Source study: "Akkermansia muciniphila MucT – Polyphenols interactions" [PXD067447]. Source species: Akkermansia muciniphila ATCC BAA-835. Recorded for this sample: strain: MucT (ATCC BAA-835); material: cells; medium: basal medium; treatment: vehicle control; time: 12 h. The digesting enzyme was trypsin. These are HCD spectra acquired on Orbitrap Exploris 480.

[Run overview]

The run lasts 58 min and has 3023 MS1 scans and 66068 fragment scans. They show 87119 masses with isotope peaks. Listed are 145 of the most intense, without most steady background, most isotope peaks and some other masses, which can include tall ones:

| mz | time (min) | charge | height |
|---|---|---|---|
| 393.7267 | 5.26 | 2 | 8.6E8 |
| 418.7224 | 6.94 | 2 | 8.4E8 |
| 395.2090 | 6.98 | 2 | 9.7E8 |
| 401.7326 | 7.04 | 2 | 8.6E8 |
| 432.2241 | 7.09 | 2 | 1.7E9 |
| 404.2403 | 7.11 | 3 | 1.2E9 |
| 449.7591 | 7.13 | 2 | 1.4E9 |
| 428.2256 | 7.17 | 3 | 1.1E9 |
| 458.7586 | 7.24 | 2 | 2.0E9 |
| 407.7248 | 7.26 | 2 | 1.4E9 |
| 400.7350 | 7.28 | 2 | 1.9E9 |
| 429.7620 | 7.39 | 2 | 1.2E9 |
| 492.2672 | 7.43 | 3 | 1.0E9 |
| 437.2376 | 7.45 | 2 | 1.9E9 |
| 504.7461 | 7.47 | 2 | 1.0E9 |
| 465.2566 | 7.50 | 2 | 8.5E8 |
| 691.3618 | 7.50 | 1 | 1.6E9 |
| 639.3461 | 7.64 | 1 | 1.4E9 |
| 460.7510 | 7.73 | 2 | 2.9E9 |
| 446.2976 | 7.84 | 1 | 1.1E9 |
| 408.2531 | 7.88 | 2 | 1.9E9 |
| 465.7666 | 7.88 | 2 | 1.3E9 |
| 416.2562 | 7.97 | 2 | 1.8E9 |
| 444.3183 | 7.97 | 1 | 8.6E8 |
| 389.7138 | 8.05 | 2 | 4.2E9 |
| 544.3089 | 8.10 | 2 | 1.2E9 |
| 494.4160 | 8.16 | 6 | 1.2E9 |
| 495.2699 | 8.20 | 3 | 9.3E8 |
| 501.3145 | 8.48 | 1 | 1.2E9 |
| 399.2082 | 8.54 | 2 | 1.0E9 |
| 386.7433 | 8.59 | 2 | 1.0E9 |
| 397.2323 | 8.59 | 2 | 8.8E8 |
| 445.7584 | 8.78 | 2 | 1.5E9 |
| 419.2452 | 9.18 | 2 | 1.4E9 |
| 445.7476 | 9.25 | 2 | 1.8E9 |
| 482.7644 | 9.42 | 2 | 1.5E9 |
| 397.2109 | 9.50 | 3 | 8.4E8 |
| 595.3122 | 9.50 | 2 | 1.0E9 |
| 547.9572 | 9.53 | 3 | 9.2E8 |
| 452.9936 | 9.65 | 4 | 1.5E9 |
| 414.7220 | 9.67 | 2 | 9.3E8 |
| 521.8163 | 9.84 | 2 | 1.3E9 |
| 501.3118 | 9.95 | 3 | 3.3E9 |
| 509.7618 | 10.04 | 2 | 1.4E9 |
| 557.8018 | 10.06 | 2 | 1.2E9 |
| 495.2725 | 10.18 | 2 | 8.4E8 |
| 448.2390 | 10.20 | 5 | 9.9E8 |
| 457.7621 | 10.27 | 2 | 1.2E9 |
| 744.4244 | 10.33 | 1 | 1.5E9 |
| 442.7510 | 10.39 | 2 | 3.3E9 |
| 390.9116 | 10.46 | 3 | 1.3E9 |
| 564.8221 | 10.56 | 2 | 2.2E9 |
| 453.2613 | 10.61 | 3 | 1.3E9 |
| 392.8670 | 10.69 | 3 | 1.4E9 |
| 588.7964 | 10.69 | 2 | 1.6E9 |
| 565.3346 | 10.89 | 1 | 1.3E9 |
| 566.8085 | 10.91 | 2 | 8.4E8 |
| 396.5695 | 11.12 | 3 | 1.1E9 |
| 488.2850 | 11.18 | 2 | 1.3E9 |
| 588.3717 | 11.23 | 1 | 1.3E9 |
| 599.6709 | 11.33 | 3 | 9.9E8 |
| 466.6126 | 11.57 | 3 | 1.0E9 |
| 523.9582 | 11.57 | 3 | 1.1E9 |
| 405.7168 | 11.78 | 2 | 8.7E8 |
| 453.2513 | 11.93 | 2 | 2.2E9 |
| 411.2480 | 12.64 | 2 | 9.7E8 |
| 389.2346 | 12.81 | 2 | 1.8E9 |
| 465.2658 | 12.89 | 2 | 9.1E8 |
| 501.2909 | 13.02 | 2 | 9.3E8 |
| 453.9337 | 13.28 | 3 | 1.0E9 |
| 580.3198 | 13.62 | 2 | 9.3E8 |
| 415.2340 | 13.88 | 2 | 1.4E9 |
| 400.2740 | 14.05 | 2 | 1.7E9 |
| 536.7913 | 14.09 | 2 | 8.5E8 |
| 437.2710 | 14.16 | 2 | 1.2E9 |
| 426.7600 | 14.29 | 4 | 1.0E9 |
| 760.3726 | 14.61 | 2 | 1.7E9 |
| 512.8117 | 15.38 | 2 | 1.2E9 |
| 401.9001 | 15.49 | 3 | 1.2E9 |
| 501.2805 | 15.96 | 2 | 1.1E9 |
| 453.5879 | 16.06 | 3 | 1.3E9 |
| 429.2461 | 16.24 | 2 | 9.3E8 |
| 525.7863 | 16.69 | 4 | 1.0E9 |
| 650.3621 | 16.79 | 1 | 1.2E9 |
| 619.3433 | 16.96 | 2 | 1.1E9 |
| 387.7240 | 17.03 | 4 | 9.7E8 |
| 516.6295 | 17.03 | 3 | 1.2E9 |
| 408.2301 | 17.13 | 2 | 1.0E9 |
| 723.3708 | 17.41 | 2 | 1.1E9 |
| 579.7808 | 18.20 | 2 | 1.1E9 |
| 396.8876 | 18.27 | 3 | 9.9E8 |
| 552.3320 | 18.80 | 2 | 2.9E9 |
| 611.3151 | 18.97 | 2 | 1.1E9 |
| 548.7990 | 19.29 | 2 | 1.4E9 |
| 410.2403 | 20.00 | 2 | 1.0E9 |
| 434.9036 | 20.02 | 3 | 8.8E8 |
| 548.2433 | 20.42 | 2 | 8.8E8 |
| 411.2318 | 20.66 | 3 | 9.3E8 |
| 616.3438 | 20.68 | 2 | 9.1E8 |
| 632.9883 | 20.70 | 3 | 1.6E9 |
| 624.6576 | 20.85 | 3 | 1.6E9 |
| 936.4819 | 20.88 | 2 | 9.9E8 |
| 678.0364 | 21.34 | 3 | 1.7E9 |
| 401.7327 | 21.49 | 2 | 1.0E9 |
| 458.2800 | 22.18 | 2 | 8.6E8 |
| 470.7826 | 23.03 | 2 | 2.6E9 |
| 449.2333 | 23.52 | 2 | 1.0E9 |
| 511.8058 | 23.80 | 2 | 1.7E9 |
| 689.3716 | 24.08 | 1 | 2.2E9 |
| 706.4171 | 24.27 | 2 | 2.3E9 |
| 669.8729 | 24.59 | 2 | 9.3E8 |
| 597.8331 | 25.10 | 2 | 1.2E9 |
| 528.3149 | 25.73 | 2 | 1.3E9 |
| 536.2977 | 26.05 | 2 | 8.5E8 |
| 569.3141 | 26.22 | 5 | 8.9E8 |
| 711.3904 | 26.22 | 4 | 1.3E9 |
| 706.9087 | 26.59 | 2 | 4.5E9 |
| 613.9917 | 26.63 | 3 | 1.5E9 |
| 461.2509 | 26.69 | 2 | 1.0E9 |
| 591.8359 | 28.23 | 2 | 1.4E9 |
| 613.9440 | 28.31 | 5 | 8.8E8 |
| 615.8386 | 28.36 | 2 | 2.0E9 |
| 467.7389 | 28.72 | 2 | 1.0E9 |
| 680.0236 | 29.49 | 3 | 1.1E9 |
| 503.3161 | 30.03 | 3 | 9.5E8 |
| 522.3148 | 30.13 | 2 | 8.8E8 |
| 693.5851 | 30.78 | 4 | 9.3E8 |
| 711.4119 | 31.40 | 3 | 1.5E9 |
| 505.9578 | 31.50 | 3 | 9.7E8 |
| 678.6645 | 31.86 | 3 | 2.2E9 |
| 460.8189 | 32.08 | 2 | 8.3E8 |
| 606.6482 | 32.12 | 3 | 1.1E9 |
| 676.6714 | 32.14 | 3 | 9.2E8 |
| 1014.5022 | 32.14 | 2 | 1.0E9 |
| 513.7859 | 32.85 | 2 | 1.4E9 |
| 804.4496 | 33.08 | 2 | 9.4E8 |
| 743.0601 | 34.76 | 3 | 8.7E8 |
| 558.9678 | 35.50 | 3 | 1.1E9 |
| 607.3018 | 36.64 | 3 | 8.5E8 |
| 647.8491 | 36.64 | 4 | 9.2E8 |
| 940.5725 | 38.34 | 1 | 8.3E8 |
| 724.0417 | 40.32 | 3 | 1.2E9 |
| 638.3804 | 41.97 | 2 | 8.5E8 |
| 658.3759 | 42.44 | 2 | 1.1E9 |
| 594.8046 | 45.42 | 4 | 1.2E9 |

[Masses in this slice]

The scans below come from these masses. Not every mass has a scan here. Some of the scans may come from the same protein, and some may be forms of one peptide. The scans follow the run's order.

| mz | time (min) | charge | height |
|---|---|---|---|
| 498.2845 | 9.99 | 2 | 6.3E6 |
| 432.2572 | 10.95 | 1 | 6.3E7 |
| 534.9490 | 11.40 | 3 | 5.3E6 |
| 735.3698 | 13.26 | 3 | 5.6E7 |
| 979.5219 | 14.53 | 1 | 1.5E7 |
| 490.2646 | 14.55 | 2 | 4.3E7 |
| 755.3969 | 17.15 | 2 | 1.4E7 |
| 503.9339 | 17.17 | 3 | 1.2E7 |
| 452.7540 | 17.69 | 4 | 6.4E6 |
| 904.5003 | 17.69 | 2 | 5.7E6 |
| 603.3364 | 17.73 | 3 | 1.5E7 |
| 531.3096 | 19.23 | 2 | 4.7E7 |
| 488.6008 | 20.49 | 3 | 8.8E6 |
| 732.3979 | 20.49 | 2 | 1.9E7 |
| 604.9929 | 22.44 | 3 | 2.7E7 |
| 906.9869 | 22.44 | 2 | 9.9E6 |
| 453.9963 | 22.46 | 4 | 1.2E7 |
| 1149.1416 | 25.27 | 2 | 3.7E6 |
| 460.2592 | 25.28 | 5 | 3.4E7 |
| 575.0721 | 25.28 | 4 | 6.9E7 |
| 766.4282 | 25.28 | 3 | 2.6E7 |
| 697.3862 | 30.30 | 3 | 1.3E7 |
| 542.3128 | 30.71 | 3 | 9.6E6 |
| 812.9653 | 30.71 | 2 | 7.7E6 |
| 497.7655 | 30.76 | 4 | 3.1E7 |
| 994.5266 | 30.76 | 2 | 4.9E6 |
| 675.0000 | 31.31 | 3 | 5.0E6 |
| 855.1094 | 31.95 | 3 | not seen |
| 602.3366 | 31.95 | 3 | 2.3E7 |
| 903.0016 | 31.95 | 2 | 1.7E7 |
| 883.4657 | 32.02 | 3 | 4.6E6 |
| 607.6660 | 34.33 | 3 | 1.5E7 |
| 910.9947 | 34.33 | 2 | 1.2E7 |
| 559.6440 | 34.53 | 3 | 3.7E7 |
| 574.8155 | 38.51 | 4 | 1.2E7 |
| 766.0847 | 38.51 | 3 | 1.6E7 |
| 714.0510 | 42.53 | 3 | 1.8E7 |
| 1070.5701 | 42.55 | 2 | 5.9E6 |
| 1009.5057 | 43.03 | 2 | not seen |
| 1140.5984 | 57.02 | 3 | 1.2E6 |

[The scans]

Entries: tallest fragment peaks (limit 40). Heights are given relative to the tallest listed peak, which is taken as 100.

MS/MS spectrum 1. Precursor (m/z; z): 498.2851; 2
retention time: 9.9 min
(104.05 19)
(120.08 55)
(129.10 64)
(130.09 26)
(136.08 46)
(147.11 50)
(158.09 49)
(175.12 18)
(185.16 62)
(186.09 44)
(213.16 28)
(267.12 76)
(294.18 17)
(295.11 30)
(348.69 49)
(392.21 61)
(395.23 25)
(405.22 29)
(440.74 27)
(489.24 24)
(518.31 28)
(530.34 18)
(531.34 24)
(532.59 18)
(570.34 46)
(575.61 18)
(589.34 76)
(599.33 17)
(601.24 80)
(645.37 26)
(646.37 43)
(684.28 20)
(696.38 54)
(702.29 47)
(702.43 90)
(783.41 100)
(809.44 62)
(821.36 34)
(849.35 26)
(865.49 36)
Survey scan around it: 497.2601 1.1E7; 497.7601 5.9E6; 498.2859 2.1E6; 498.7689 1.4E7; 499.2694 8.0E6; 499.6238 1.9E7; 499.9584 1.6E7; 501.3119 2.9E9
Fragment annotation: 175.12 y1+ +R, 599.33 y5+, 696.38 y6+ +P, 348.69 y6++, 783.41 y7+ +S, 392.21 y7++, 213.16 b2+ +VI, 158.09 y1-NH3+, 185.16 a2+
Top candidate: VISPSHSIR
ID confidence: firm, 99%
Another precursor seems to contribute: RCEPDTFK, 2+, precursor 498.23. Ions: 147.11 y1+, 294.18 y2+, 395.23 y3+, 601.24 b5+, 702.29 b6+, 849.35 b7+

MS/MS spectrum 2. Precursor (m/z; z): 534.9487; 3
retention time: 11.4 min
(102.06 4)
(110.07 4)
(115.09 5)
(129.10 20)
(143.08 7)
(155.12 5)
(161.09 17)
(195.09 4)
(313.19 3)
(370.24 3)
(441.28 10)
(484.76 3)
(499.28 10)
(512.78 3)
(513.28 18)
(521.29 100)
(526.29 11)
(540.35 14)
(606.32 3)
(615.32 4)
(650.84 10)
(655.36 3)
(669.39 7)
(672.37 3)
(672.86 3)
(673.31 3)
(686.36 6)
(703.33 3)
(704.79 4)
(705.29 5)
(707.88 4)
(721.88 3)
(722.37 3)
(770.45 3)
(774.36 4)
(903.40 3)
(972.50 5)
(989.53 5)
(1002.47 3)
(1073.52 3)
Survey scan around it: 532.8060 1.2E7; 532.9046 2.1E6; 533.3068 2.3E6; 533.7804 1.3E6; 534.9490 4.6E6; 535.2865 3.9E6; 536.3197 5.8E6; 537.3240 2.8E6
Fragment annotation: none
Top candidate: unassigned

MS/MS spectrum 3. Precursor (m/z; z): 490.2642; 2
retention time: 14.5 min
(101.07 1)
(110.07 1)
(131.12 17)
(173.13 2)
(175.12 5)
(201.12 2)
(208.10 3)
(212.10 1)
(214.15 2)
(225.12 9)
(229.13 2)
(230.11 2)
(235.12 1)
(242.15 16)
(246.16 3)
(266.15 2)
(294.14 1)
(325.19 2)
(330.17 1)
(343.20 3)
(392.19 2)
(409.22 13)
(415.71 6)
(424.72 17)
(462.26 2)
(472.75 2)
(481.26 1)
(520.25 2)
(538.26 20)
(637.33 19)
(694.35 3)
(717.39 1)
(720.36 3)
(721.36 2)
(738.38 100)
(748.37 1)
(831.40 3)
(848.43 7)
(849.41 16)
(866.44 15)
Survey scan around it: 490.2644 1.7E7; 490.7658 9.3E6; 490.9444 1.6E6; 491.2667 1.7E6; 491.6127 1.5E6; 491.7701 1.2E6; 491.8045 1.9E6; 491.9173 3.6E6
Fragment annotation: 175.12 y1+ +R, 246.16 y2+ +A, 409.22 y3+ +Y, 538.26 y4+ +E, 637.33 y5+ +V, 738.38 y6+ +T, 866.44 y7+ +Q, 242.15 b2+ +IQ, 343.20 b3+ +T, 229.13 y2-NH3+, 392.19 y3-NH3+, 520.25 y4-H2O+, 720.36 y6-H2O+, 721.36 y6-NH3+, 848.43 y7-H2O+, 849.41 y7-NH3+, 424.72 y7-H2O++, 225.12 b2-NH3+, 325.19 b3-H2O+, 214.15 a2+, 481.26 p-H2O++, 173.13 internal TV-CO, 201.12 internal TV, 212.10 internal QT-H2O, 230.11 internal QT, 330.17 internal TVE, 101.07 imm Q
Top candidate: IQTVEYAR
ID confidence: firm, 99%

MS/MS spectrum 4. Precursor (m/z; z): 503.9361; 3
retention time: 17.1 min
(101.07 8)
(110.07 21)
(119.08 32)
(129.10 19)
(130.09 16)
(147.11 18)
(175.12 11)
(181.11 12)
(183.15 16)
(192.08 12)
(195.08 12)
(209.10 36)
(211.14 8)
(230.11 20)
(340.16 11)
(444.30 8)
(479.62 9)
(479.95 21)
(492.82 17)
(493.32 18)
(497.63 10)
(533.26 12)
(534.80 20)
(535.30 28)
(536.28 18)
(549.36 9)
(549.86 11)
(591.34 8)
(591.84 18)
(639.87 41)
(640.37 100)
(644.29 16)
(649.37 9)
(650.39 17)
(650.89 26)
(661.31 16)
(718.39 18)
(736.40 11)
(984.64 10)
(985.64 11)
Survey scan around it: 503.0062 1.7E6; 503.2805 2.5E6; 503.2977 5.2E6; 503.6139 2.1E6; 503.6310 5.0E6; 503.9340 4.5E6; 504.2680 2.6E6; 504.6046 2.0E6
Fragment annotation: 147.11 y1+ +K, 533.26 y4+ +EEQ, 661.31 y5+ +Q, 340.16 b3+ +TTH, 536.28 b5+ +PV, 649.37 b6+ +I, 736.40 b7+ +S, 129.10 y1-H2O+, 130.09 y1-NH3+, 644.29 y5-NH3+, 718.39 b7-H2O+, 101.07 imm Q, 110.07 imm H
Top candidate: TTHPVISLQEEQK
ID confidence: firm, 99%

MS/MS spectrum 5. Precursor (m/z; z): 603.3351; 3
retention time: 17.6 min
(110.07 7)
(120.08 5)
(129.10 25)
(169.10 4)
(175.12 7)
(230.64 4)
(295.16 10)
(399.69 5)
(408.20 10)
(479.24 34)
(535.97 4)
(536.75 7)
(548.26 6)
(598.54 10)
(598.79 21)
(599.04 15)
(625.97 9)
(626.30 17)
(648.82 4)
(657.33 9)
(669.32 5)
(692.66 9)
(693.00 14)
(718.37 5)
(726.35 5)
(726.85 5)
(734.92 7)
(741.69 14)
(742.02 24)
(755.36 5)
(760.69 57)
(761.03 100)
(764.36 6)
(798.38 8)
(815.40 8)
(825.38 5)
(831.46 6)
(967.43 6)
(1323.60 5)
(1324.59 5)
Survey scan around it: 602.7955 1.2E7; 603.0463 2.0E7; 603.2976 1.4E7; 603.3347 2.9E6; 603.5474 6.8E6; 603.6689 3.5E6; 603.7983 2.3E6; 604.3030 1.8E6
Fragment annotation: 831.46 y7+, 734.92 y13++, 535.97 y14+++ +H, 129.10 y1-H2O+, 110.07 imm H
Top candidate: TTHPVISLQEEQKGIK
ID confidence: tentative, 60%
Also possible: something unlisted - tentative, 40%

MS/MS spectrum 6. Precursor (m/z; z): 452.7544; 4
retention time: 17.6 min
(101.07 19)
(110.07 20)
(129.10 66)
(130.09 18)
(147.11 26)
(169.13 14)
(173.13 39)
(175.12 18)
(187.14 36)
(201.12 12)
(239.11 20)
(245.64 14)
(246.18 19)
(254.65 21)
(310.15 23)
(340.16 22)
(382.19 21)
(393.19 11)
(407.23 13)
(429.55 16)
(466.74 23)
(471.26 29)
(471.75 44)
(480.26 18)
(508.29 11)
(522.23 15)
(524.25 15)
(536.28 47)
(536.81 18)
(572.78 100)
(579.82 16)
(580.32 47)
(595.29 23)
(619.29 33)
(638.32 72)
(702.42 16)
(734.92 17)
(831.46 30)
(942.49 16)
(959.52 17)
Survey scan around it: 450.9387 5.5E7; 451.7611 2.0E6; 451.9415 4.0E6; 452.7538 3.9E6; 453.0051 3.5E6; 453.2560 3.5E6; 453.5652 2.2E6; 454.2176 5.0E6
Compared with scan 4, the neutral mass is about 298.20 Da heavier. Recurring here: scan 4's b3+, b5+ and y1+. Moved by the same mass: scan 4's y4+ to 831.46 (y7+ here), y5+ to 959.52 (y8+ here).
Fragment annotation: 147.11 y1+ +K, 702.42 y6+, 831.46 y7+ +E, 959.52 y8+ +Q, 480.26 y8++, 536.81 y9++ +L, 580.32 y10++ +S, 734.92 y13++ +PVI, 340.16 b3+ +TTH, 536.28 b5+ +PV, 129.10 y1-H2O+, 130.09 y1-NH3+, 942.49 y8-NH3+, 471.26 y8-H2O++, 471.75 y8-NH3++, 508.29 a5+, 101.07 imm Q, 110.07 imm H
Top candidate: TTHPVISLQEEQKGIK
ID confidence: firm, 99%

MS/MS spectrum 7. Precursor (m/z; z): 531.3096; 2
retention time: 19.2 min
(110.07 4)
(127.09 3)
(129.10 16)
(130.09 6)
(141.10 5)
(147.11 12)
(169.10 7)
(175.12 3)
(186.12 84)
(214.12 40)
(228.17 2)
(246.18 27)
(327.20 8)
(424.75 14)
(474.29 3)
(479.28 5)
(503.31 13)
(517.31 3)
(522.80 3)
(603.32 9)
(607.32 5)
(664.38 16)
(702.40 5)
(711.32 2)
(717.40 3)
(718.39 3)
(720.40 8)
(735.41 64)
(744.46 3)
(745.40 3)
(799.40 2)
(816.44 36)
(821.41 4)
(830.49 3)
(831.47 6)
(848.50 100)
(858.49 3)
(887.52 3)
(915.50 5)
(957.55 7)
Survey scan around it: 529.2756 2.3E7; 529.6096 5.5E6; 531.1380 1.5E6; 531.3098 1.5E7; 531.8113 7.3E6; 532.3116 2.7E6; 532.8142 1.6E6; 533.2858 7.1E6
Fragment annotation: 147.11 y1+ +K, 246.18 y2+ +V, 517.31 y4+ +RD, 664.38 y5+ +F, 735.41 y6+ +A, 848.50 y7+ +I, 424.75 y7++, 474.29 y8++ +V, 214.12 b2+ +NV, 327.20 b3+ +I, 816.44 b7+, 915.50 b8+ +V, 129.10 y1-H2O+, 130.09 y1-NH3+, 228.17 y2-H2O+, 717.40 y6-H2O+, 718.39 y6-NH3+, 830.49 y7-H2O+, 831.47 y7-NH3+, 799.40 b7-NH3+, 186.12 a2+, 522.80 p-NH3++
Top candidate: NVIAFRDVK
ID confidence: firm, 99%

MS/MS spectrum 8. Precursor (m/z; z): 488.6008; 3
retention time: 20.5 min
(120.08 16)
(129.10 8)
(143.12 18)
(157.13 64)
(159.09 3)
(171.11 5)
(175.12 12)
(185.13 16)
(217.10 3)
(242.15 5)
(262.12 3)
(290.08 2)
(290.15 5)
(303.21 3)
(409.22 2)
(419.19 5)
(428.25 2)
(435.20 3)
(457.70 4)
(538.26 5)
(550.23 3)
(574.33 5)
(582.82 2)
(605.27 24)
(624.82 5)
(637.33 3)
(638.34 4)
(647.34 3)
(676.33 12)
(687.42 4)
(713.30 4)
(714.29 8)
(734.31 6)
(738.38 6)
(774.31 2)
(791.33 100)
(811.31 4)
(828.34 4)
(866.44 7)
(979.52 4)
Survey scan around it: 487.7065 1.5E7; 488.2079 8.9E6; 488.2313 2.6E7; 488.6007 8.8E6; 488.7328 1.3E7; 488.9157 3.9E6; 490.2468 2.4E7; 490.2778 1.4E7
Against scan 3, this peptide measures about 484.27 Da heavier. Shared peaks include that scan's y1+, y3+, y4+, y5+, y6+ and y7+.
Fragment annotation: 175.12 y1+ +R, 409.22 y3+ +YA, 538.26 y4+ +E, 637.33 y5+ +V, 738.38 y6+ +T, 866.44 y7+ +Q, 979.52 y8+ +I, 582.82 y10++ +GK, 647.34 y11++ +E, 171.11 b2+ +GI, 638.34 y11-H2O++, 143.12 a2+
Top candidate: GIEGKIQTVEYAR
ID confidence: firm, 99%
Another precursor seems to contribute: AIGEWEDR, 2+, precursor 488.23. Ions: 185.13 b2+, 242.15 b3+, 290.15 y2+, 419.19 y3+, 605.27 y4+, 734.31 y5+, 791.33 y6+

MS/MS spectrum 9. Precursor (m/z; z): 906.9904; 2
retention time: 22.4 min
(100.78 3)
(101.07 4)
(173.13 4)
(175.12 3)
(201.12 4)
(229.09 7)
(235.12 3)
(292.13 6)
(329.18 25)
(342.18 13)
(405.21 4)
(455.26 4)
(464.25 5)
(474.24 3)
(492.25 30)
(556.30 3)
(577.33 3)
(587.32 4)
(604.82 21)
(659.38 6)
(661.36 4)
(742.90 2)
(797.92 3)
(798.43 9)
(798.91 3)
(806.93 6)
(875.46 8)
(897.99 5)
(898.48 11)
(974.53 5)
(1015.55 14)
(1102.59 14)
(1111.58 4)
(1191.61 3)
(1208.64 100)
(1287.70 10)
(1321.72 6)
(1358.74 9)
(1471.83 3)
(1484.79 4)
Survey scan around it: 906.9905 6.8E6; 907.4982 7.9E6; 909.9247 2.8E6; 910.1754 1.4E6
Fragment annotation: 175.12 y1+ +R, 659.38 y5+, 875.46 y7+ +TD, 974.53 y8+ +V, 1111.58 y9+ +H, 556.30 y9++, 1208.64 y10+ +P, 604.82 y10++, 1321.72 y11+ +I, 661.36 y11++, 1484.79 y12+ +Y, 742.90 y12++, 806.93 y13++ +Q, 201.12 b2+ +TV, 329.18 b3+ +Q, 492.25 b4+ +Y, 1191.61 y10-NH3+, 797.92 y13-H2O++, 474.24 b4-H2O+, 587.32 b5-H2O+, 173.13 a2+, 464.25 a4+, 897.99 p-H2O++, 898.48 p-NH3++, 235.12 internal PH, 292.13 internal QY, 405.21 internal QYI, 101.07 imm Q
Top candidate: TVQYIPHVTDEIKNR
ID confidence: firm, 99%

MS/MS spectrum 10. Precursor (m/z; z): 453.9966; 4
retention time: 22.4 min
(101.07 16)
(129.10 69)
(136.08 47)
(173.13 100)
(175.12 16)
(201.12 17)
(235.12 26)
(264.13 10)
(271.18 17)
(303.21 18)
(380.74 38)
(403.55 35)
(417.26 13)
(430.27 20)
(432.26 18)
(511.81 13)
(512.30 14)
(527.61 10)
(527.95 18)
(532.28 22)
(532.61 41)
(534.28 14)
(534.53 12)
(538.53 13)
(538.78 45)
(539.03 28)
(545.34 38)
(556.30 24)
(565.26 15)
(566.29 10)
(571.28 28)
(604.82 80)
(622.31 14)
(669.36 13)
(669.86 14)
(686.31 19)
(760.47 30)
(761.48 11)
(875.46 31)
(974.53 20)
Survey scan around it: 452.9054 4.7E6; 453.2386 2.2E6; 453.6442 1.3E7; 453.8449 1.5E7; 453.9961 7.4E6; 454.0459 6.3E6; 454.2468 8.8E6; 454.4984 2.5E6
The same neutral mass as scan 9, at another charge and at about the same time. Recurring here: that scan's b2+, y1+, y7+, y8+, y9++ and y10++.
Fragment annotation: 175.12 y1+ +R, 417.26 y3+ +KN, 875.46 y7+, 974.53 y8+ +V, 556.30 y9++ +H, 604.82 y10++ +P, 403.55 y10+++, 201.12 b2+ +TV, 173.13 a2+, 101.07 imm Q, 136.08 imm Y
Top candidate: TVQYIPHVTDEIKNR
ID confidence: firm, 99%

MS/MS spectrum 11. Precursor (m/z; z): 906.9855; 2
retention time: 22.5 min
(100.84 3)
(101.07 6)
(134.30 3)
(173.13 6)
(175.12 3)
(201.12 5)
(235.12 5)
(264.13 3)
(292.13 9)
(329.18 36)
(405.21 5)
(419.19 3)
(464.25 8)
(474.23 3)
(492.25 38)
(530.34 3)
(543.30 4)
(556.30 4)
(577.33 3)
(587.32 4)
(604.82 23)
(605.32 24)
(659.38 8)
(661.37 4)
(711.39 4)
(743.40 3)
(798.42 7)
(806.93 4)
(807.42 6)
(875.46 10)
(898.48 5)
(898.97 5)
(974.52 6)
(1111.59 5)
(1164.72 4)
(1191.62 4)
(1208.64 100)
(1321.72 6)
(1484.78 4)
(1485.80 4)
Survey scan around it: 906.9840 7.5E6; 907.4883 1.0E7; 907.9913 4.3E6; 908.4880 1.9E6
The same neutral mass as scan 10, at another charge and at about the same time. Recurring here: that scan's b2+, y1+, y7+, y8+, y9++ and y10++.
Fragment annotation: 175.12 y1+ +R, 530.34 y4+ +IKN, 659.38 y5+ +E, 875.46 y7+ +TD, 974.52 y8+ +V, 1111.59 y9+ +H, 556.30 y9++, 1208.64 y10+ +P, 604.82 y10++, 1321.72 y11+ +I, 661.37 y11++, 1484.78 y12+ +Y, 806.93 y13++ +Q, 201.12 b2+ +TV, 329.18 b3+ +Q, 492.25 b4+ +Y, 605.32 b5+ +I, 1191.62 y10-NH3+, 798.42 y13-NH3++, 474.23 b4-H2O+, 587.32 b5-H2O+, 173.13 a2+, 464.25 a4+, 577.33 a5+, 898.48 p-NH3++, 235.12 internal PH, 264.13 internal QY-CO, 292.13 internal QY, 405.21 internal QYI, 101.07 imm Q, 807.42 y13++ iso1, 1485.80 y12+ iso1
Top candidate: TVQYIPHVTDEIKNR
ID confidence: firm, 99%

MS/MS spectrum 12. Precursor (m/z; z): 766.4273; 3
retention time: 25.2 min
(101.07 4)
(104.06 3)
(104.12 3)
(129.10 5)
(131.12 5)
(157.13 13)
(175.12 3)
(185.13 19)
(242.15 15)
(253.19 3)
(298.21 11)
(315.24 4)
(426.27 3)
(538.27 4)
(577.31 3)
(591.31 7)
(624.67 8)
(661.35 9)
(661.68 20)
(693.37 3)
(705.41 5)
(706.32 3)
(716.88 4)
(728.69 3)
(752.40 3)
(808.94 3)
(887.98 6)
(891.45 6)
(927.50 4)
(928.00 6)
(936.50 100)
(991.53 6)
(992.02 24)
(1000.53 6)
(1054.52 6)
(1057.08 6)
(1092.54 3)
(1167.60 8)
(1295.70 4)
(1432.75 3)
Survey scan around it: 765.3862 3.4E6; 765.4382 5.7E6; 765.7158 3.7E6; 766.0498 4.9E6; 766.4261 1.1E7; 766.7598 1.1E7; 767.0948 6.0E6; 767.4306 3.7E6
Fragment annotation: 175.12 y1+ +R, 591.31 y5+, 891.45 y8+ +GKD, 1054.52 y9+ +Y, 1167.60 y10+ +L, 1295.70 y11+ +K, 1432.75 y12+ +H, 716.88 y12++, 752.40 y13++ +A, 808.94 y14++ +L, 887.98 y16++ +GT, 936.50 y17++ +P, 1000.53 y18++ +Q, 1057.08 y19++ +I, 185.13 b2+ +AL, 298.21 b3+ +I, 426.27 b4+ +Q, 927.50 y17-H2O++, 928.00 y17-NH3++, 991.53 y18-H2O++, 992.02 y18-NH3++, 157.13 a2+, 242.15 internal IQ, 577.31 internal PGTLAH, 101.07 imm Q
Top candidate: ALIQPGTLAHKLYGKDSVTER
ID confidence: firm, 99%

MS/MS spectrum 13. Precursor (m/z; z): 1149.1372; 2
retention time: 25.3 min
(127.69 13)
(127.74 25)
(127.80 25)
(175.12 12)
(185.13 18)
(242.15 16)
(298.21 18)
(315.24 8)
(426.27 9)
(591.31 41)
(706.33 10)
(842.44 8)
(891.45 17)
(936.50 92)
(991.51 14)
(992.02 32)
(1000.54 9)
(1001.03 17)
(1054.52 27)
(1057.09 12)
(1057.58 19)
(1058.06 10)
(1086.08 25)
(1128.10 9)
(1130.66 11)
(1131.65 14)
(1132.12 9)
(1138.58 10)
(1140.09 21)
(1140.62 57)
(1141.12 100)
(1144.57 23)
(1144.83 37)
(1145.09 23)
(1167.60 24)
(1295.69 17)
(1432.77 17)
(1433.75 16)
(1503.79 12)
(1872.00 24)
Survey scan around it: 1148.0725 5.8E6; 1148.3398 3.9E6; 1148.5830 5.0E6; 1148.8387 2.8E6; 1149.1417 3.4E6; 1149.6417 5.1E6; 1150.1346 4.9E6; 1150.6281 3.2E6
The same neutral mass as scan 12, in a different charge state and at about the same time. The peaks in common include that scan's y1+, y5+, y8+, y9+, y10+, y11+, y12+ and y17++.
Fragment annotation: 175.12 y1+ +R, 591.31 y5+, 891.45 y8+ +GKD, 1054.52 y9+ +Y, 1167.60 y10+ +L, 1295.69 y11+ +K, 1432.77 y12+ +H, 1503.79 y13+ +A, 1872.00 y17+, 936.50 y17++, 185.13 b2+ +AL, 298.21 b3+ +I, 426.27 b4+ +Q, 1130.66 b11+, 992.02 y18-NH3++, 1140.62 p-NH3++, 242.15 internal IQ, 1141.12 p-NH3++ iso1
Top candidate: ALIQPGTLAHKLYGKDSVTER
ID confidence: firm, 99%

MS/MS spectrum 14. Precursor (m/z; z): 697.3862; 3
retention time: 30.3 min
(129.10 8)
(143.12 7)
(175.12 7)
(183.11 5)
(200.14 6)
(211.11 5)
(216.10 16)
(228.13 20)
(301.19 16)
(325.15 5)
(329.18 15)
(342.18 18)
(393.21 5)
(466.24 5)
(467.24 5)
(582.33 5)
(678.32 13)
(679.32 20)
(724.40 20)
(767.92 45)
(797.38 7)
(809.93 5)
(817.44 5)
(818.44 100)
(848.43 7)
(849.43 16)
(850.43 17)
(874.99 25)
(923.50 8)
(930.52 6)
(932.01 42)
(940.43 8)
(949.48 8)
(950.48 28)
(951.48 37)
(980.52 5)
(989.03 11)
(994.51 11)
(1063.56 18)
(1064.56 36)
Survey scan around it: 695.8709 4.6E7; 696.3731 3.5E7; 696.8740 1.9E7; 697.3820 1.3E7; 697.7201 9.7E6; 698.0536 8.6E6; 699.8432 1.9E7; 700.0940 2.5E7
Fragment annotation: 175.12 y1+ +R, 582.33 y9++, 724.40 y12++ +GQV, 767.92 y13++ +S, 818.44 y14++ +T, 874.99 y15++ +L, 932.01 y16++ +N, 989.03 y17++ +N, 228.13 b2+ +LN, 342.18 b3+ +N, 809.93 y14-NH3++, 923.50 y16-NH3++, 980.52 y17-NH3++, 211.11 b2-NH3+, 325.15 b3-NH3+, 200.14 a2+, 329.18 internal NLT
Top candidate: LNNLTSGQVFESVLRKER
ID confidence: good, 90%

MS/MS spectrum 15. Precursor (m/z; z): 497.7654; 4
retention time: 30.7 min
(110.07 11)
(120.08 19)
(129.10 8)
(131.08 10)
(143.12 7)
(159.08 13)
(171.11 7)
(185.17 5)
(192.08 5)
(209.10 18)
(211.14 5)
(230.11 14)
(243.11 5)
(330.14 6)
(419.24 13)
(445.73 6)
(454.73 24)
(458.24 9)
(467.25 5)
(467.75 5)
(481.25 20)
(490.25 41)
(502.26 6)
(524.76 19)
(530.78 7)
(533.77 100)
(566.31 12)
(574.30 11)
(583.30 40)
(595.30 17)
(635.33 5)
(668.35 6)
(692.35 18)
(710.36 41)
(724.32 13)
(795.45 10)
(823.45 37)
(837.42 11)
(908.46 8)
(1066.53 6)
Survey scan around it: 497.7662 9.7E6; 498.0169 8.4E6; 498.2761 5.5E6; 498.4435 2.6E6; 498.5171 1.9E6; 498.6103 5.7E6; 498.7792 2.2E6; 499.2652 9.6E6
Fragment annotation: 243.11 y2+ +HS, 330.14 y3+ +S, 458.24 y4+ +K, 595.30 y5+ +H, 837.42 y7+ +LE, 908.46 y8+ +A, 454.73 y8++, 490.25 y9++ +A, 1066.53 y10+ +S, 533.77 y10++, 583.30 y11++ +V, 668.35 y13++ +GL, 209.10 b2+ +AH, 419.24 b4+ +PL, 566.31 b5+ +F, 710.36 b7+ +SG, 823.45 b8+ +L, 445.73 y8-H2O++, 481.25 y9-H2O++, 524.76 y10-H2O++, 574.30 y11-H2O++, 635.33 b6-H2O+, 692.35 b7-H2O+, 795.45 a8+, 131.08 internal SA-CO, 143.12 internal GL-CO, 159.08 internal SA, 171.11 internal GL, 211.14 internal PL, 230.11 internal SAA, 502.26 internal PLFSG, 110.07 imm H, 120.08 imm F
Top candidate: AHPLFSGLVSAALEHKSHS
ID confidence: firm, 99%

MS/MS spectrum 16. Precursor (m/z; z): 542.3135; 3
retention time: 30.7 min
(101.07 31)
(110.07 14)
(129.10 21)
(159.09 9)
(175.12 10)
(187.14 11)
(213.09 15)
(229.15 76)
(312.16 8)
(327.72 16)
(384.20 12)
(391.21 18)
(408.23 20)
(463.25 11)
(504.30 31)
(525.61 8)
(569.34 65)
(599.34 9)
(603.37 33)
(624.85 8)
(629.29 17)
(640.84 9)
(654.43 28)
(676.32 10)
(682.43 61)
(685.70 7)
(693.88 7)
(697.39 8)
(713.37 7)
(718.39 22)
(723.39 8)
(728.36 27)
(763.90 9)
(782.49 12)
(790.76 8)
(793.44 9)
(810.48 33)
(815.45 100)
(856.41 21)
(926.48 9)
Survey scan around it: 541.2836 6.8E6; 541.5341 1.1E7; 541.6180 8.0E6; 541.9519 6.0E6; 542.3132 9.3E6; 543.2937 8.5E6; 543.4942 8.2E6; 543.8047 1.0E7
Fragment annotation: 175.12 y1+ +R, 391.21 y3+ +IC, 504.30 y4+ +I, 603.37 y5+ +V, 718.39 y6+ +D, 815.45 y7+ +P, 408.23 y7++, 569.34 b5+, 682.43 b6+ +I, 810.48 b7+ +Q, 926.48 y8-NH3+, 463.25 y8-H2O++, 654.43 a6+, 782.49 a7+, 213.09 internal PD, 312.16 internal PDV, 101.07 imm Q
Top candidate: LREIGIQPDVIICR
ID confidence: firm, 99%
Another precursor seems to contribute: VFHMNVQPL, 2+, precursor 542.79. Ions: 229.15 y2+, 384.20 b3+, 629.29 b5+, 728.36 b6+, 856.41 b7+

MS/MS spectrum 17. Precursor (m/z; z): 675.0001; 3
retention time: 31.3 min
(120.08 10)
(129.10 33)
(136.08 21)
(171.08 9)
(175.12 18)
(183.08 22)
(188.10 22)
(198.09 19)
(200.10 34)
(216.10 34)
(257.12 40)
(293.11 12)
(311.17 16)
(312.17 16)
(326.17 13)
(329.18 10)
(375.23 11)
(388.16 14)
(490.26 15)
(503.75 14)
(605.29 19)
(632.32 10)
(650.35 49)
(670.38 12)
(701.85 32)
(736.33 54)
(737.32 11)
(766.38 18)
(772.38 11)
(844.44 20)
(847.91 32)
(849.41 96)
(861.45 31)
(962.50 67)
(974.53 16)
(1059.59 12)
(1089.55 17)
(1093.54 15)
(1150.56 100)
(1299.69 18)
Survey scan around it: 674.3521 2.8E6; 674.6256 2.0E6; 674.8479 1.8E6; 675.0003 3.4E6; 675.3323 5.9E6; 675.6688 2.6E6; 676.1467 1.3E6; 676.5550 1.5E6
Fragment annotation: 175.12 y1+ +R, 861.45 y7+, 974.53 y8+ +L, 1089.55 y9+ +D, 1299.69 y11+ +PL, 650.35 y11++, 701.85 y12++ +C, 766.38 y13++ +E, 847.91 y14++ +Y, 216.10 b2+ +NT, 329.18 b3+ +I, 198.09 b2-H2O+, 311.17 b3-H2O+, 188.10 a2+, 326.17 internal PLD, 136.08 imm Y
Top candidate: NTIYECPLDLSQDKIDR
ID confidence: firm, 99%

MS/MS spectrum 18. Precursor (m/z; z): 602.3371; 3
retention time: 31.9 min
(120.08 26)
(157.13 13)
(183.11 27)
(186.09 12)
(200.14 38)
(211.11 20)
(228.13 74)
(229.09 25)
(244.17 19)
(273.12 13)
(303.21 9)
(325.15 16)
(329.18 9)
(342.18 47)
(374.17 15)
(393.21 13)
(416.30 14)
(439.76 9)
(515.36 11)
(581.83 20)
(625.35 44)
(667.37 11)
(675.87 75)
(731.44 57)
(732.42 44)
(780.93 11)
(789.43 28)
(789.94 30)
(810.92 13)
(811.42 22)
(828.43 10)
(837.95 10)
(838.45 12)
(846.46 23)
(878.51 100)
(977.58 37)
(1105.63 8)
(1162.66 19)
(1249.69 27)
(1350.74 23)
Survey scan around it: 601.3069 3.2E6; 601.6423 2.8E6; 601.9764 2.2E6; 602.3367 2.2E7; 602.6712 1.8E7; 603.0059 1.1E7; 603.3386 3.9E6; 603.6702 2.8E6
Against scan 14, this peptide measures about 285.15 Da lighter. Recurring here: that scan's b2+ and b3+. Moved by the same mass, divided by the ion's charge: scan 14's y9++ to 439.76 (y7++ here), y12++ to 581.83 (y10++ here), y13++ to 625.35 (y11++ here), y14++ to 675.87 (y12++ here), y16++ to 789.43 (y14++ here).
Fragment annotation: 303.21 y2+ +RK, 416.30 y3+ +L, 515.36 y4+ +V, 731.44 y6+ +ES, 878.51 y7+ +F, 439.76 y7++, 977.58 y8+ +V, 1105.63 y9+ +Q, 1162.66 y10+ +G, 581.83 y10++, 1249.69 y11+ +S, 625.35 y11++, 1350.74 y12+ +T, 675.87 y12++, 789.43 y14++ +NL, 846.46 y15++ +N, 228.13 b2+ +LN, 342.18 b3+ +N, 828.43 b8+, 667.37 y12-NH3++, 837.95 y15-NH3++, 211.11 b2-NH3+, 325.15 b3-NH3+, 200.14 a2+, 186.09 internal GQ, 229.09 internal NN, 273.12 internal SGQ, 329.18 internal NLT, 374.17 internal TSGQ, 120.08 imm F, 789.94 y14++ iso1, 838.45 y15-NH3++ iso1
Top candidate: LNNLTSGQVFESVLRK
ID confidence: firm, 99%

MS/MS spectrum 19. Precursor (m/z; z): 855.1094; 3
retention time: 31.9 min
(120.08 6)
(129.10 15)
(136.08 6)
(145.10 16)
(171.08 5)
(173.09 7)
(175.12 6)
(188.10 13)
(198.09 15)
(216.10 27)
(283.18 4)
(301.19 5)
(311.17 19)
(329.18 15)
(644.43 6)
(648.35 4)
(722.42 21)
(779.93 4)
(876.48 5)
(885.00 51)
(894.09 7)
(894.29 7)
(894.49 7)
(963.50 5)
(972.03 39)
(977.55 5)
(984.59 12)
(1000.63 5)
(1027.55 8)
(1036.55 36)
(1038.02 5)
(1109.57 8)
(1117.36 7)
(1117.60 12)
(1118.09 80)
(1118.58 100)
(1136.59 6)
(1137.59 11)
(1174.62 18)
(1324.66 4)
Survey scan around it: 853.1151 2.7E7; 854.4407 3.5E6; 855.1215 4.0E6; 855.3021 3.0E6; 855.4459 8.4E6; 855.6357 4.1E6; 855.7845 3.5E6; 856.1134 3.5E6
Relative to scan 17, the neutral mass is about 540.33 Da heavier. The peaks in common include scan 17's b2+, b3+ and y1+. Shifted by that mass, divided by the ion's charge: scan 17's y12++ to 972.03 (y16++ here), y13++ to 1036.55 (y17++ here), y14++ to 1118.09 (y18++ here).
Fragment annotation: 175.12 y1+ +R, 644.43 y5+, 1000.63 y8+ +KID, 722.42 y12++, 779.93 y13++ +D, 885.00 y15++ +PL, 972.03 y16++ +C(pam), 1036.55 y17++ +E, 1118.09 y18++ +Y, 1174.62 y19++ +I, 216.10 b2+ +NT, 329.18 b3+ +I, 876.48 y15-NH3++, 963.50 y16-NH3++, 1027.55 y17-H2O++, 1109.57 y18-NH3++, 198.09 b2-H2O+, 311.17 b3-H2O+, 188.10 a2+, 301.19 a3+, 136.08 imm Y
Top candidate: NTIYEC(pam)PLDLSQDKIDRIVTR
ID confidence: good, 90%

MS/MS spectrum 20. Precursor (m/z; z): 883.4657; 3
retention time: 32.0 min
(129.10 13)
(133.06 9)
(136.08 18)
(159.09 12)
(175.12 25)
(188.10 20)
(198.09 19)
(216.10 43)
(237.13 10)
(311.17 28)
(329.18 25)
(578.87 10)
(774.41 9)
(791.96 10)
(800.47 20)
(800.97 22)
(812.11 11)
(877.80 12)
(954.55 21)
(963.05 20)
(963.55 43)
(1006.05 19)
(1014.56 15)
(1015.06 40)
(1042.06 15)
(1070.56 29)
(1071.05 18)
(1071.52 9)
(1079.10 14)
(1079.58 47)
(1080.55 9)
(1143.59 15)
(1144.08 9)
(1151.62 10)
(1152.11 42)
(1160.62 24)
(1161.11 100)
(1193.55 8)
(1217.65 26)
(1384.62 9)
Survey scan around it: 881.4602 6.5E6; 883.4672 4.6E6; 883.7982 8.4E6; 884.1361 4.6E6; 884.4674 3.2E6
Compared with scan 17, this peptide measures about 625.40 Da heavier. The peaks in common include that scan's b2+, b3+ and y1+. Moved by the same mass, divided by the ion's charge: that scan's y11++ to 963.05 (y16++ here), y12++ to 1014.56 (y17++ here), y14++ to 1160.62 (y19++ here).
Fragment annotation: 175.12 y1+ +R, 578.87 y9++, 800.47 y13++, 963.05 y16++ +PLD, 1014.56 y17++ +C, 1160.62 y19++ +YE, 216.10 b2+ +NT, 329.18 b3+ +I, 791.96 y13-NH3++, 954.55 y16-NH3++, 1006.05 y17-NH3++, 1070.56 y18-NH3++, 1152.11 y19-NH3++, 198.09 b2-H2O+, 311.17 b3-H2O+, 188.10 a2+, 877.80 p-NH3+++, 136.08 imm Y, 800.97 y13++ iso1, 963.55 y16++ iso1
Top candidate: NTIYECPLDLSQDKIDRIVTRR
ID confidence: good, 90%

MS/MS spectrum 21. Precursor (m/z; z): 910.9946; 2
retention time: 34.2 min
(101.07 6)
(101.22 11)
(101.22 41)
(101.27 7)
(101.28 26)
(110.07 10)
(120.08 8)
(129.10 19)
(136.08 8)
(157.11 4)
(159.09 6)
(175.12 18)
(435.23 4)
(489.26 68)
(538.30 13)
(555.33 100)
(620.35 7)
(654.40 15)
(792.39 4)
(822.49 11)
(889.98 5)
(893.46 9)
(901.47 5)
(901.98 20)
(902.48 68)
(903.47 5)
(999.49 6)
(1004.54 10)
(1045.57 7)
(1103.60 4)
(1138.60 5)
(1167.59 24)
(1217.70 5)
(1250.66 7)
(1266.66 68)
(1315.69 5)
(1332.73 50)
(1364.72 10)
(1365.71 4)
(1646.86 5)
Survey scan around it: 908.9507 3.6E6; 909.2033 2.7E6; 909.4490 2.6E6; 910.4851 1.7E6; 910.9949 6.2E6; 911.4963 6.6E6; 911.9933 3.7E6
Fragment annotation: 175.12 y1+ +R, 489.26 y3+ +WQ, 1167.59 y10+, 1266.66 y11+ +V, 555.33 b5+, 654.40 b6+ +V, 822.49 b8+ +PA, 1217.70 b12+, 1332.73 b13+ +D, 1646.86 b15+ +WQ, 157.11 y1-H2O+, 538.30 b5-NH3+, 1315.69 b13-NH3+, 901.98 p-H2O++, 902.48 p-NH3++, 101.07 imm Q, 159.09 imm W
Top candidate: RLGLDVPAPNLADWQR
ID confidence: good, 90%
Another precursor seems to contribute: EAQKNFVLVELDYPR, 2+, precursor 910.98. Ions: 435.23 y3+, 792.39 y6+, 1004.54 y8+, 1364.72 y11+

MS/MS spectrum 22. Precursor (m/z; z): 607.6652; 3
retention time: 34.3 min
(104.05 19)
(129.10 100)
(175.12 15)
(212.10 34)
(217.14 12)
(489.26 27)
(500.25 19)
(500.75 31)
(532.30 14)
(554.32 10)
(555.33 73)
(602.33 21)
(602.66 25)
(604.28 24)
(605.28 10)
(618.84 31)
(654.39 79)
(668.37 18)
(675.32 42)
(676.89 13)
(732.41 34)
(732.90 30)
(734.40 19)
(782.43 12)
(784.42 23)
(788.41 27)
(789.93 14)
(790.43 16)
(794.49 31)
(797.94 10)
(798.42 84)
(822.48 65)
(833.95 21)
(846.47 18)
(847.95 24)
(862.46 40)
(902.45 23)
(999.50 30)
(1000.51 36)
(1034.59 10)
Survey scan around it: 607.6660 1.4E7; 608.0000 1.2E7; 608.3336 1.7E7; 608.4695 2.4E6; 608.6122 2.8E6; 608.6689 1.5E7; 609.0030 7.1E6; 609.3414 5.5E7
Same neutral mass as scan 21, at another charge and at about the same time. The peaks in common include scan 21's b5+, b6+, b8+, y1+ and y3+.
Fragment annotation: 175.12 y1+ +R, 489.26 y3+ +WQ, 604.28 y4+ +D, 675.32 y5+ +A, 788.41 y6+ +L, 902.45 y7+ +N, 999.50 y8+ +P, 500.25 y8++, 555.33 b5+, 654.39 b6+ +V, 822.48 b8+ +PA, 794.49 a8+, 1000.51 y8+ iso1
Top candidate: RLGLDVPAPNLADWQR
ID confidence: firm, 99%

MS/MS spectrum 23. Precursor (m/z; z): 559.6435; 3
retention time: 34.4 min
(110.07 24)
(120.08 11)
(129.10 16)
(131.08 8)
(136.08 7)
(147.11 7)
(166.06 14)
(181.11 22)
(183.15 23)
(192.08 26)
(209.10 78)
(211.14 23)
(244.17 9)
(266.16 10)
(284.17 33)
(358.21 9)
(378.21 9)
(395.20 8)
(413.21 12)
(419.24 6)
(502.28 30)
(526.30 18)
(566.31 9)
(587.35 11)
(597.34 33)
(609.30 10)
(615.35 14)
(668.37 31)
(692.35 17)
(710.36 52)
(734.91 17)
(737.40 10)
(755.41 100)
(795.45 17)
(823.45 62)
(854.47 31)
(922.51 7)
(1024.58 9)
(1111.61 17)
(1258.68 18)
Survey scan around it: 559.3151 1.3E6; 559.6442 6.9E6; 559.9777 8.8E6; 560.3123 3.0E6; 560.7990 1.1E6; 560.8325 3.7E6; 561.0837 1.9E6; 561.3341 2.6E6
Relative to scan 15, this peptide measures about 311.12 Da lighter. The peaks in common include that scan's b2+, b4+, b5+, b7+ and b8+. Moved by the same mass: scan 15's y4+ to 147.11 (y1+ here), y5+ to 284.17 (y2+ here), y7+ to 526.30 (y4+ here), y8+ to 597.34 (y5+ here), y10+ to 755.41 (y7+ here).
Fragment annotation: 147.11 y1+ +K, 284.17 y2+ +H, 413.21 y3+ +E, 526.30 y4+ +L, 597.34 y5+ +A, 668.37 y6+ +A, 755.41 y7+ +S, 378.21 y7++, 854.47 y8+ +V, 1024.58 y10+ +GL, 1111.61 y11+ +S, 1258.68 y12+ +F, 734.91 y14++ +PL, 209.10 b2+ +AH, 419.24 b4+ +PL, 566.31 b5+ +F, 710.36 b7+ +SG, 823.45 b8+ +L, 922.51 b9+ +V, 129.10 y1-H2O+, 266.16 y2-H2O+, 395.20 y3-H2O+, 737.40 y7-H2O+, 692.35 b7-H2O+, 181.11 a2+, 795.45 a8+, 183.15 internal PL-CO, 211.14 internal PL, 358.21 internal PLF, 615.35 internal PLFSGL, 110.07 imm H, 120.08 imm F
Top candidate: AHPLFSGLVSAALEHK
ID confidence: firm, 99%

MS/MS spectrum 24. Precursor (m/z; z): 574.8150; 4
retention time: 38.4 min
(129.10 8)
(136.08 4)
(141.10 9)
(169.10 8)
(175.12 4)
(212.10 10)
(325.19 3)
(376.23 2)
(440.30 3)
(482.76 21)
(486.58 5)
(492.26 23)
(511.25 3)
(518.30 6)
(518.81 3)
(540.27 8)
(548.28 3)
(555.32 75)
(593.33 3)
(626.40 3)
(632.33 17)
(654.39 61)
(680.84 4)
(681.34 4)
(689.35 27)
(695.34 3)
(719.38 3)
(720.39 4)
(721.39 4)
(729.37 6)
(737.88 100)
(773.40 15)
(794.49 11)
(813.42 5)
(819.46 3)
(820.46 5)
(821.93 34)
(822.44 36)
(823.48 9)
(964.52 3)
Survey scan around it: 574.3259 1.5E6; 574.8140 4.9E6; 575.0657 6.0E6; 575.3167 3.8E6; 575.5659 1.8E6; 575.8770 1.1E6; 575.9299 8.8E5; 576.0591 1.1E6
Relative to scan 21, this peptide measures about 475.26 Da heavier. Shared peaks include that scan's b5+, b6+ and y1+. Moved by the same mass: scan 21's y3+ to 964.52 (y7+ here).
Fragment annotation: 175.12 y1+ +R, 964.52 y7+, 482.76 y7++, 540.27 y8++ +D, 632.33 y10++ +LA, 689.35 y11++ +N, 737.88 y12++ +P, 492.26 y12+++, 773.40 y13++ +A, 821.93 y14++ +P, 548.28 y14+++, 440.30 b4+, 555.32 b5+ +D, 654.39 b6+ +V, 376.23 b7++ +P, 680.84 y11-NH3++, 729.37 y12-NH3++, 813.42 y14-NH3++, 626.40 a6+, 141.10 internal PA-CO, 169.10 internal PA, 212.10 internal PN, 325.19 internal PNL, 511.25 internal PNLAD, 136.08 imm Y, 681.34 y11-NH3++ iso1
Top candidate: RLGLDVPAPNLADWQRYVGR
ID confidence: firm, 99%

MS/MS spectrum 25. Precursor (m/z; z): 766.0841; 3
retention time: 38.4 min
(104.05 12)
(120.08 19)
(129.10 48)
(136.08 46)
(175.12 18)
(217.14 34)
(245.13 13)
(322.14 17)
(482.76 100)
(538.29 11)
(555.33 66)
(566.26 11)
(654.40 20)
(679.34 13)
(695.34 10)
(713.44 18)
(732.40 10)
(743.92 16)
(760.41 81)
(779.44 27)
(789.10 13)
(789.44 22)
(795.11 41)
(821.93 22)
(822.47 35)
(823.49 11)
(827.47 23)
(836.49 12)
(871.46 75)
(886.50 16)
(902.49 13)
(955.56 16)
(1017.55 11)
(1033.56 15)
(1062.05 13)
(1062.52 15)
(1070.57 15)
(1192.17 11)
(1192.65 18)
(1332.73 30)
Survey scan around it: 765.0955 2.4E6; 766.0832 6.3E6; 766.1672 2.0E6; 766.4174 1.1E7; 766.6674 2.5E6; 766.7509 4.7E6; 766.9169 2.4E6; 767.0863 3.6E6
The same neutral mass as scan 24, in a different charge state and at about the same time. Shared peaks include scan 24's b5+, b6+, y1+, y7++ and y14++.
Fragment annotation: 175.12 y1+ +R, 482.76 y7++, 821.93 y14++, 871.46 y15++ +V, 1070.57 y19++, 555.33 b5+, 654.40 b6+ +V, 1332.73 b13+, 1062.52 y8-NH3+, 1062.05 y19-NH3++, 760.41 p-NH3+++, 136.08 imm Y
Top candidate: RLGLDVPAPNLADWQRYVGR
ID confidence: good, 90%

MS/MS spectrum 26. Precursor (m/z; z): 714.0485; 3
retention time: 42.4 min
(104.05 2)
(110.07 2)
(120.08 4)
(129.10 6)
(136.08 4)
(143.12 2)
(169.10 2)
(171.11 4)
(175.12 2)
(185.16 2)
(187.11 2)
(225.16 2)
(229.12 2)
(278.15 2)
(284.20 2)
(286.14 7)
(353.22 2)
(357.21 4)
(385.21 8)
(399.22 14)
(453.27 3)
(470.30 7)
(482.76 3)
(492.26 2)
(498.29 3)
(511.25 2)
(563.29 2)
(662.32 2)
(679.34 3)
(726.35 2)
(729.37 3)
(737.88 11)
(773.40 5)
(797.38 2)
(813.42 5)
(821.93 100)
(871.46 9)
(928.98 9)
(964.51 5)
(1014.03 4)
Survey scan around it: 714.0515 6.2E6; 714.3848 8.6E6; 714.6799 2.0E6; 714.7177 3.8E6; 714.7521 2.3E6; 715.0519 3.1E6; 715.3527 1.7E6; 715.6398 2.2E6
Compared with scan 25, the neutral mass is about 156.11 Da lighter. The peaks in common include that scan's y1+, y7++, y14++ and y15++. Moved by the same mass: that scan's b5+ to 399.22 (b4+ here), b6+ to 498.29 (b5+ here).
Fragment annotation: 175.12 y1+ +R, 964.51 y7+, 482.76 y7++, 737.88 y12++, 773.40 y13++ +A, 821.93 y14++ +P, 871.46 y15++ +V, 928.98 y16++ +D, 1014.03 y18++ +GL, 171.11 b2+ +LG, 284.20 b3+ +L, 399.22 b4+ +D, 498.29 b5+ +V, 729.37 y12-NH3++, 813.42 y14-NH3++, 143.12 a2+, 470.30 a5+, 169.10 internal PA, 229.12 internal LD, 286.14 internal GLD, 385.21 internal GLDV, 511.25 internal PNLAD, 136.08 imm Y
Top candidate: LGLDVPAPNLADWQRYVGR
ID confidence: firm, 99%

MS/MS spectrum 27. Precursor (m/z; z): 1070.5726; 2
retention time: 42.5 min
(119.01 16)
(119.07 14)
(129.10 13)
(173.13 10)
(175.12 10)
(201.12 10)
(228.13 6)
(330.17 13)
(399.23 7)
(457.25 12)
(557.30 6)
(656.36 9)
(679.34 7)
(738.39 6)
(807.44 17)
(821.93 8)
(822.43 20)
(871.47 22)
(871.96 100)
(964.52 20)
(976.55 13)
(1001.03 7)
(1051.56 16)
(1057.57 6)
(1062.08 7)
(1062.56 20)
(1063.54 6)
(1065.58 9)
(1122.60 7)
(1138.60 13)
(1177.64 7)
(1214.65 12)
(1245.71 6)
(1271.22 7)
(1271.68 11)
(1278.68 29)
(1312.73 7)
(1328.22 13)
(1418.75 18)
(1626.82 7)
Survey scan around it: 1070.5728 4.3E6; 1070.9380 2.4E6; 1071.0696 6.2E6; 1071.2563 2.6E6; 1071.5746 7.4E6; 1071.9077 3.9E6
The same neutral mass as scan 26, in a different charge state and at about the same time. Shared peaks include that scan's b4+, y1+, y7+, y14++ and y15++.
Fragment annotation: 175.12 y1+ +R, 964.52 y7+, 821.93 y14++, 871.47 y15++ +V, 399.23 b4+, 1062.08 p-NH3++
Top candidate: LGLDVPAPNLADWQRYVGR
ID confidence: tentative, 60%
Also possible: something unlisted - tentative, 40%
Another precursor seems to contribute: SLELNVPEGIGLSGEKGIPAQAPFPGPYFVK, 3+, precursor 1071.25. Ions: 201.12 b2+, 330.17 b3+, 807.44 y7+, 1051.56 y9+, 1122.60 y10+, 1418.75 y13+

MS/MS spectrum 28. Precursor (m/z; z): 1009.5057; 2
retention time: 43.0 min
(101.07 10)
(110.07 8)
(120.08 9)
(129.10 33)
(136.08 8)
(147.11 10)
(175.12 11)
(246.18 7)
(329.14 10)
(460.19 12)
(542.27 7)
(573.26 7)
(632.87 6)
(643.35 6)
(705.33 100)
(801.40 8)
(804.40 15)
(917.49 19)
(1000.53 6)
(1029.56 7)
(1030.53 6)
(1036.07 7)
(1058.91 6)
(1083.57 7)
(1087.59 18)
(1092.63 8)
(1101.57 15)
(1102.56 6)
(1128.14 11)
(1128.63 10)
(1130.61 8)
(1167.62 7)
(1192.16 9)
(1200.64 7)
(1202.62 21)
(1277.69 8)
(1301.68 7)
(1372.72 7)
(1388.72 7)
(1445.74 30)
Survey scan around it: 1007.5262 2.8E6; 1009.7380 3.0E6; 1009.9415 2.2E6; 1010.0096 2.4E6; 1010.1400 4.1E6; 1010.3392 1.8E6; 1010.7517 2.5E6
Fragment annotation: 175.12 y1+ +R, 705.33 y7+, 804.40 y8+ +V, 917.49 y9+ +L, 1087.59 y11+ +GI, 1202.62 y12+ +D, 1301.68 y13+ +V, 1388.72 y14+ +S, 1445.74 y15+ +G, 329.14 b4+, 460.19 b5+ +M, 573.26 b6+ +I, 101.07 a2+, 120.08 imm F
Top candidate: GAEAMIGSVDGILVPGGFGDR
ID confidence: firm, 99%

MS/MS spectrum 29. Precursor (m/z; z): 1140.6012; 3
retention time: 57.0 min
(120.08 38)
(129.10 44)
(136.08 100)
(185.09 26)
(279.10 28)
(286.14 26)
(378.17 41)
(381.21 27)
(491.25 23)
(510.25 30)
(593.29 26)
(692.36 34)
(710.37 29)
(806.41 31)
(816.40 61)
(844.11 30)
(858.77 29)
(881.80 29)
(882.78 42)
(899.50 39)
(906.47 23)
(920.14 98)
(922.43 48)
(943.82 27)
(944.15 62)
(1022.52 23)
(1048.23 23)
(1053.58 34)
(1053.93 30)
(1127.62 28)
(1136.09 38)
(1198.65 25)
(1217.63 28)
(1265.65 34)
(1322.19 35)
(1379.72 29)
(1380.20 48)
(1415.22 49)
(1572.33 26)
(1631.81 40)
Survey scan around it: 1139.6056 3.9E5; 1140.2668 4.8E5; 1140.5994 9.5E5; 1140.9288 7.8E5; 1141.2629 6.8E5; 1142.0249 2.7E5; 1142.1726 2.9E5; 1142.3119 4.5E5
Fragment annotation: none
Top candidate: none found

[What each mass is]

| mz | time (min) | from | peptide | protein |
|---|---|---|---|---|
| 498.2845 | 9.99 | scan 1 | VISPSHSIR | pyrG |
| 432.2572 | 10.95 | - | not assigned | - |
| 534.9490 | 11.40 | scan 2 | not assigned | - |
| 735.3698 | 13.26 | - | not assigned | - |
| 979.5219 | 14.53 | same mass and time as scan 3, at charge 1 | IQTVEYAR | pyrG |
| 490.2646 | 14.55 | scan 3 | IQTVEYAR | pyrG |
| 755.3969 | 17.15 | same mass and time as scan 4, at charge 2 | TTHPVISLQEEQK | pyrG |
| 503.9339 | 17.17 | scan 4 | TTHPVISLQEEQK | pyrG |
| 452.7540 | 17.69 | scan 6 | TTHPVISLQEEQKGIK | pyrG |
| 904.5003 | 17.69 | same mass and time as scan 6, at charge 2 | TTHPVISLQEEQKGIK | pyrG |
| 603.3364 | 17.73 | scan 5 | TTHPVISLQEEQKGIK (uncertain) | pyrG, if the peptide is right |
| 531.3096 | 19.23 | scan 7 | NVIAFRDVK | pyrG |
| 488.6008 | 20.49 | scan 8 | GIEGKIQTVEYAR | pyrG |
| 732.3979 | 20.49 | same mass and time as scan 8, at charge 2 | GIEGKIQTVEYAR | pyrG |
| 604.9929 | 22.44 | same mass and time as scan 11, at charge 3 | TVQYIPHVTDEIKNR | pyrG |
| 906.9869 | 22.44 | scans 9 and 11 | TVQYIPHVTDEIKNR | pyrG |
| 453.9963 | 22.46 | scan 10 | TVQYIPHVTDEIKNR | pyrG |
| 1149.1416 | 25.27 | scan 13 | ALIQPGTLAHKLYGKDSVTER | pyrG |
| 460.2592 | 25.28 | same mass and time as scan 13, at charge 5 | ALIQPGTLAHKLYGKDSVTER | pyrG |
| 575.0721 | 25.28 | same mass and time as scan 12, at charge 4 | ALIQPGTLAHKLYGKDSVTER | pyrG |
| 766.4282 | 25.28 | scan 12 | ALIQPGTLAHKLYGKDSVTER | pyrG |
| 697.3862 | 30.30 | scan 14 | LNNLTSGQVFESVLRKER | pyrG |
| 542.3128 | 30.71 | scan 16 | LREIGIQPDVIICR | pyrG |
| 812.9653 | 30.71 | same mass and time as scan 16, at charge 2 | LREIGIQPDVIICR | pyrG |
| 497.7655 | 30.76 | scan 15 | AHPLFSGLVSAALEHKSHS | pyrG |
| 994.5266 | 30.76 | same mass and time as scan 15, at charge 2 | AHPLFSGLVSAALEHKSHS | pyrG |
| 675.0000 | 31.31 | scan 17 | NTIYECPLDLSQDKIDR | pyrG |
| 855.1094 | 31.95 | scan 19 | NTIYEC(pam)PLDLSQDKIDRIVTR | pyrG |
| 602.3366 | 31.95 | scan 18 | LNNLTSGQVFESVLRK | pyrG |
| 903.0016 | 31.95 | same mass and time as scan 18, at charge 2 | LNNLTSGQVFESVLRK | pyrG |
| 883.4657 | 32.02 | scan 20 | NTIYECPLDLSQDKIDRIVTRR | pyrG |
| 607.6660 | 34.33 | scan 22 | RLGLDVPAPNLADWQR | pyrG |
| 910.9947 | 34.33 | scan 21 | RLGLDVPAPNLADWQR | pyrG |
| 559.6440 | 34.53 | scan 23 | AHPLFSGLVSAALEHK | pyrG |
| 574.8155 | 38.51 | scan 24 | RLGLDVPAPNLADWQRYVGR | pyrG |
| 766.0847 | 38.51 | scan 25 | RLGLDVPAPNLADWQRYVGR | pyrG |
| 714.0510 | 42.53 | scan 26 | LGLDVPAPNLADWQRYVGR | pyrG |
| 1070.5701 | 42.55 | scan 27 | LGLDVPAPNLADWQRYVGR (uncertain) | pyrG, if the peptide is right |
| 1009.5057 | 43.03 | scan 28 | GAEAMIGSVDGILVPGGFGDR | pyrG |
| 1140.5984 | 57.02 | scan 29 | not assigned | - |

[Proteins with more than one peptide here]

- Scans 1, 3, 4, 6, 7, 8, 9, 10, 11, 12, 13, 14, 15, 16, 17, 18, 19, 20, 21, 22, 23, 24, 25, 26 and 28: 20 peptides of CTP synthase (pyrG, B2ULX0). These scans cover residues 85-102, 110-124, 198-211, 234-292, 338-371, 410-425, 438-458 and 517-535 of its 535 residues. Scans 5 and 27 may belong here too.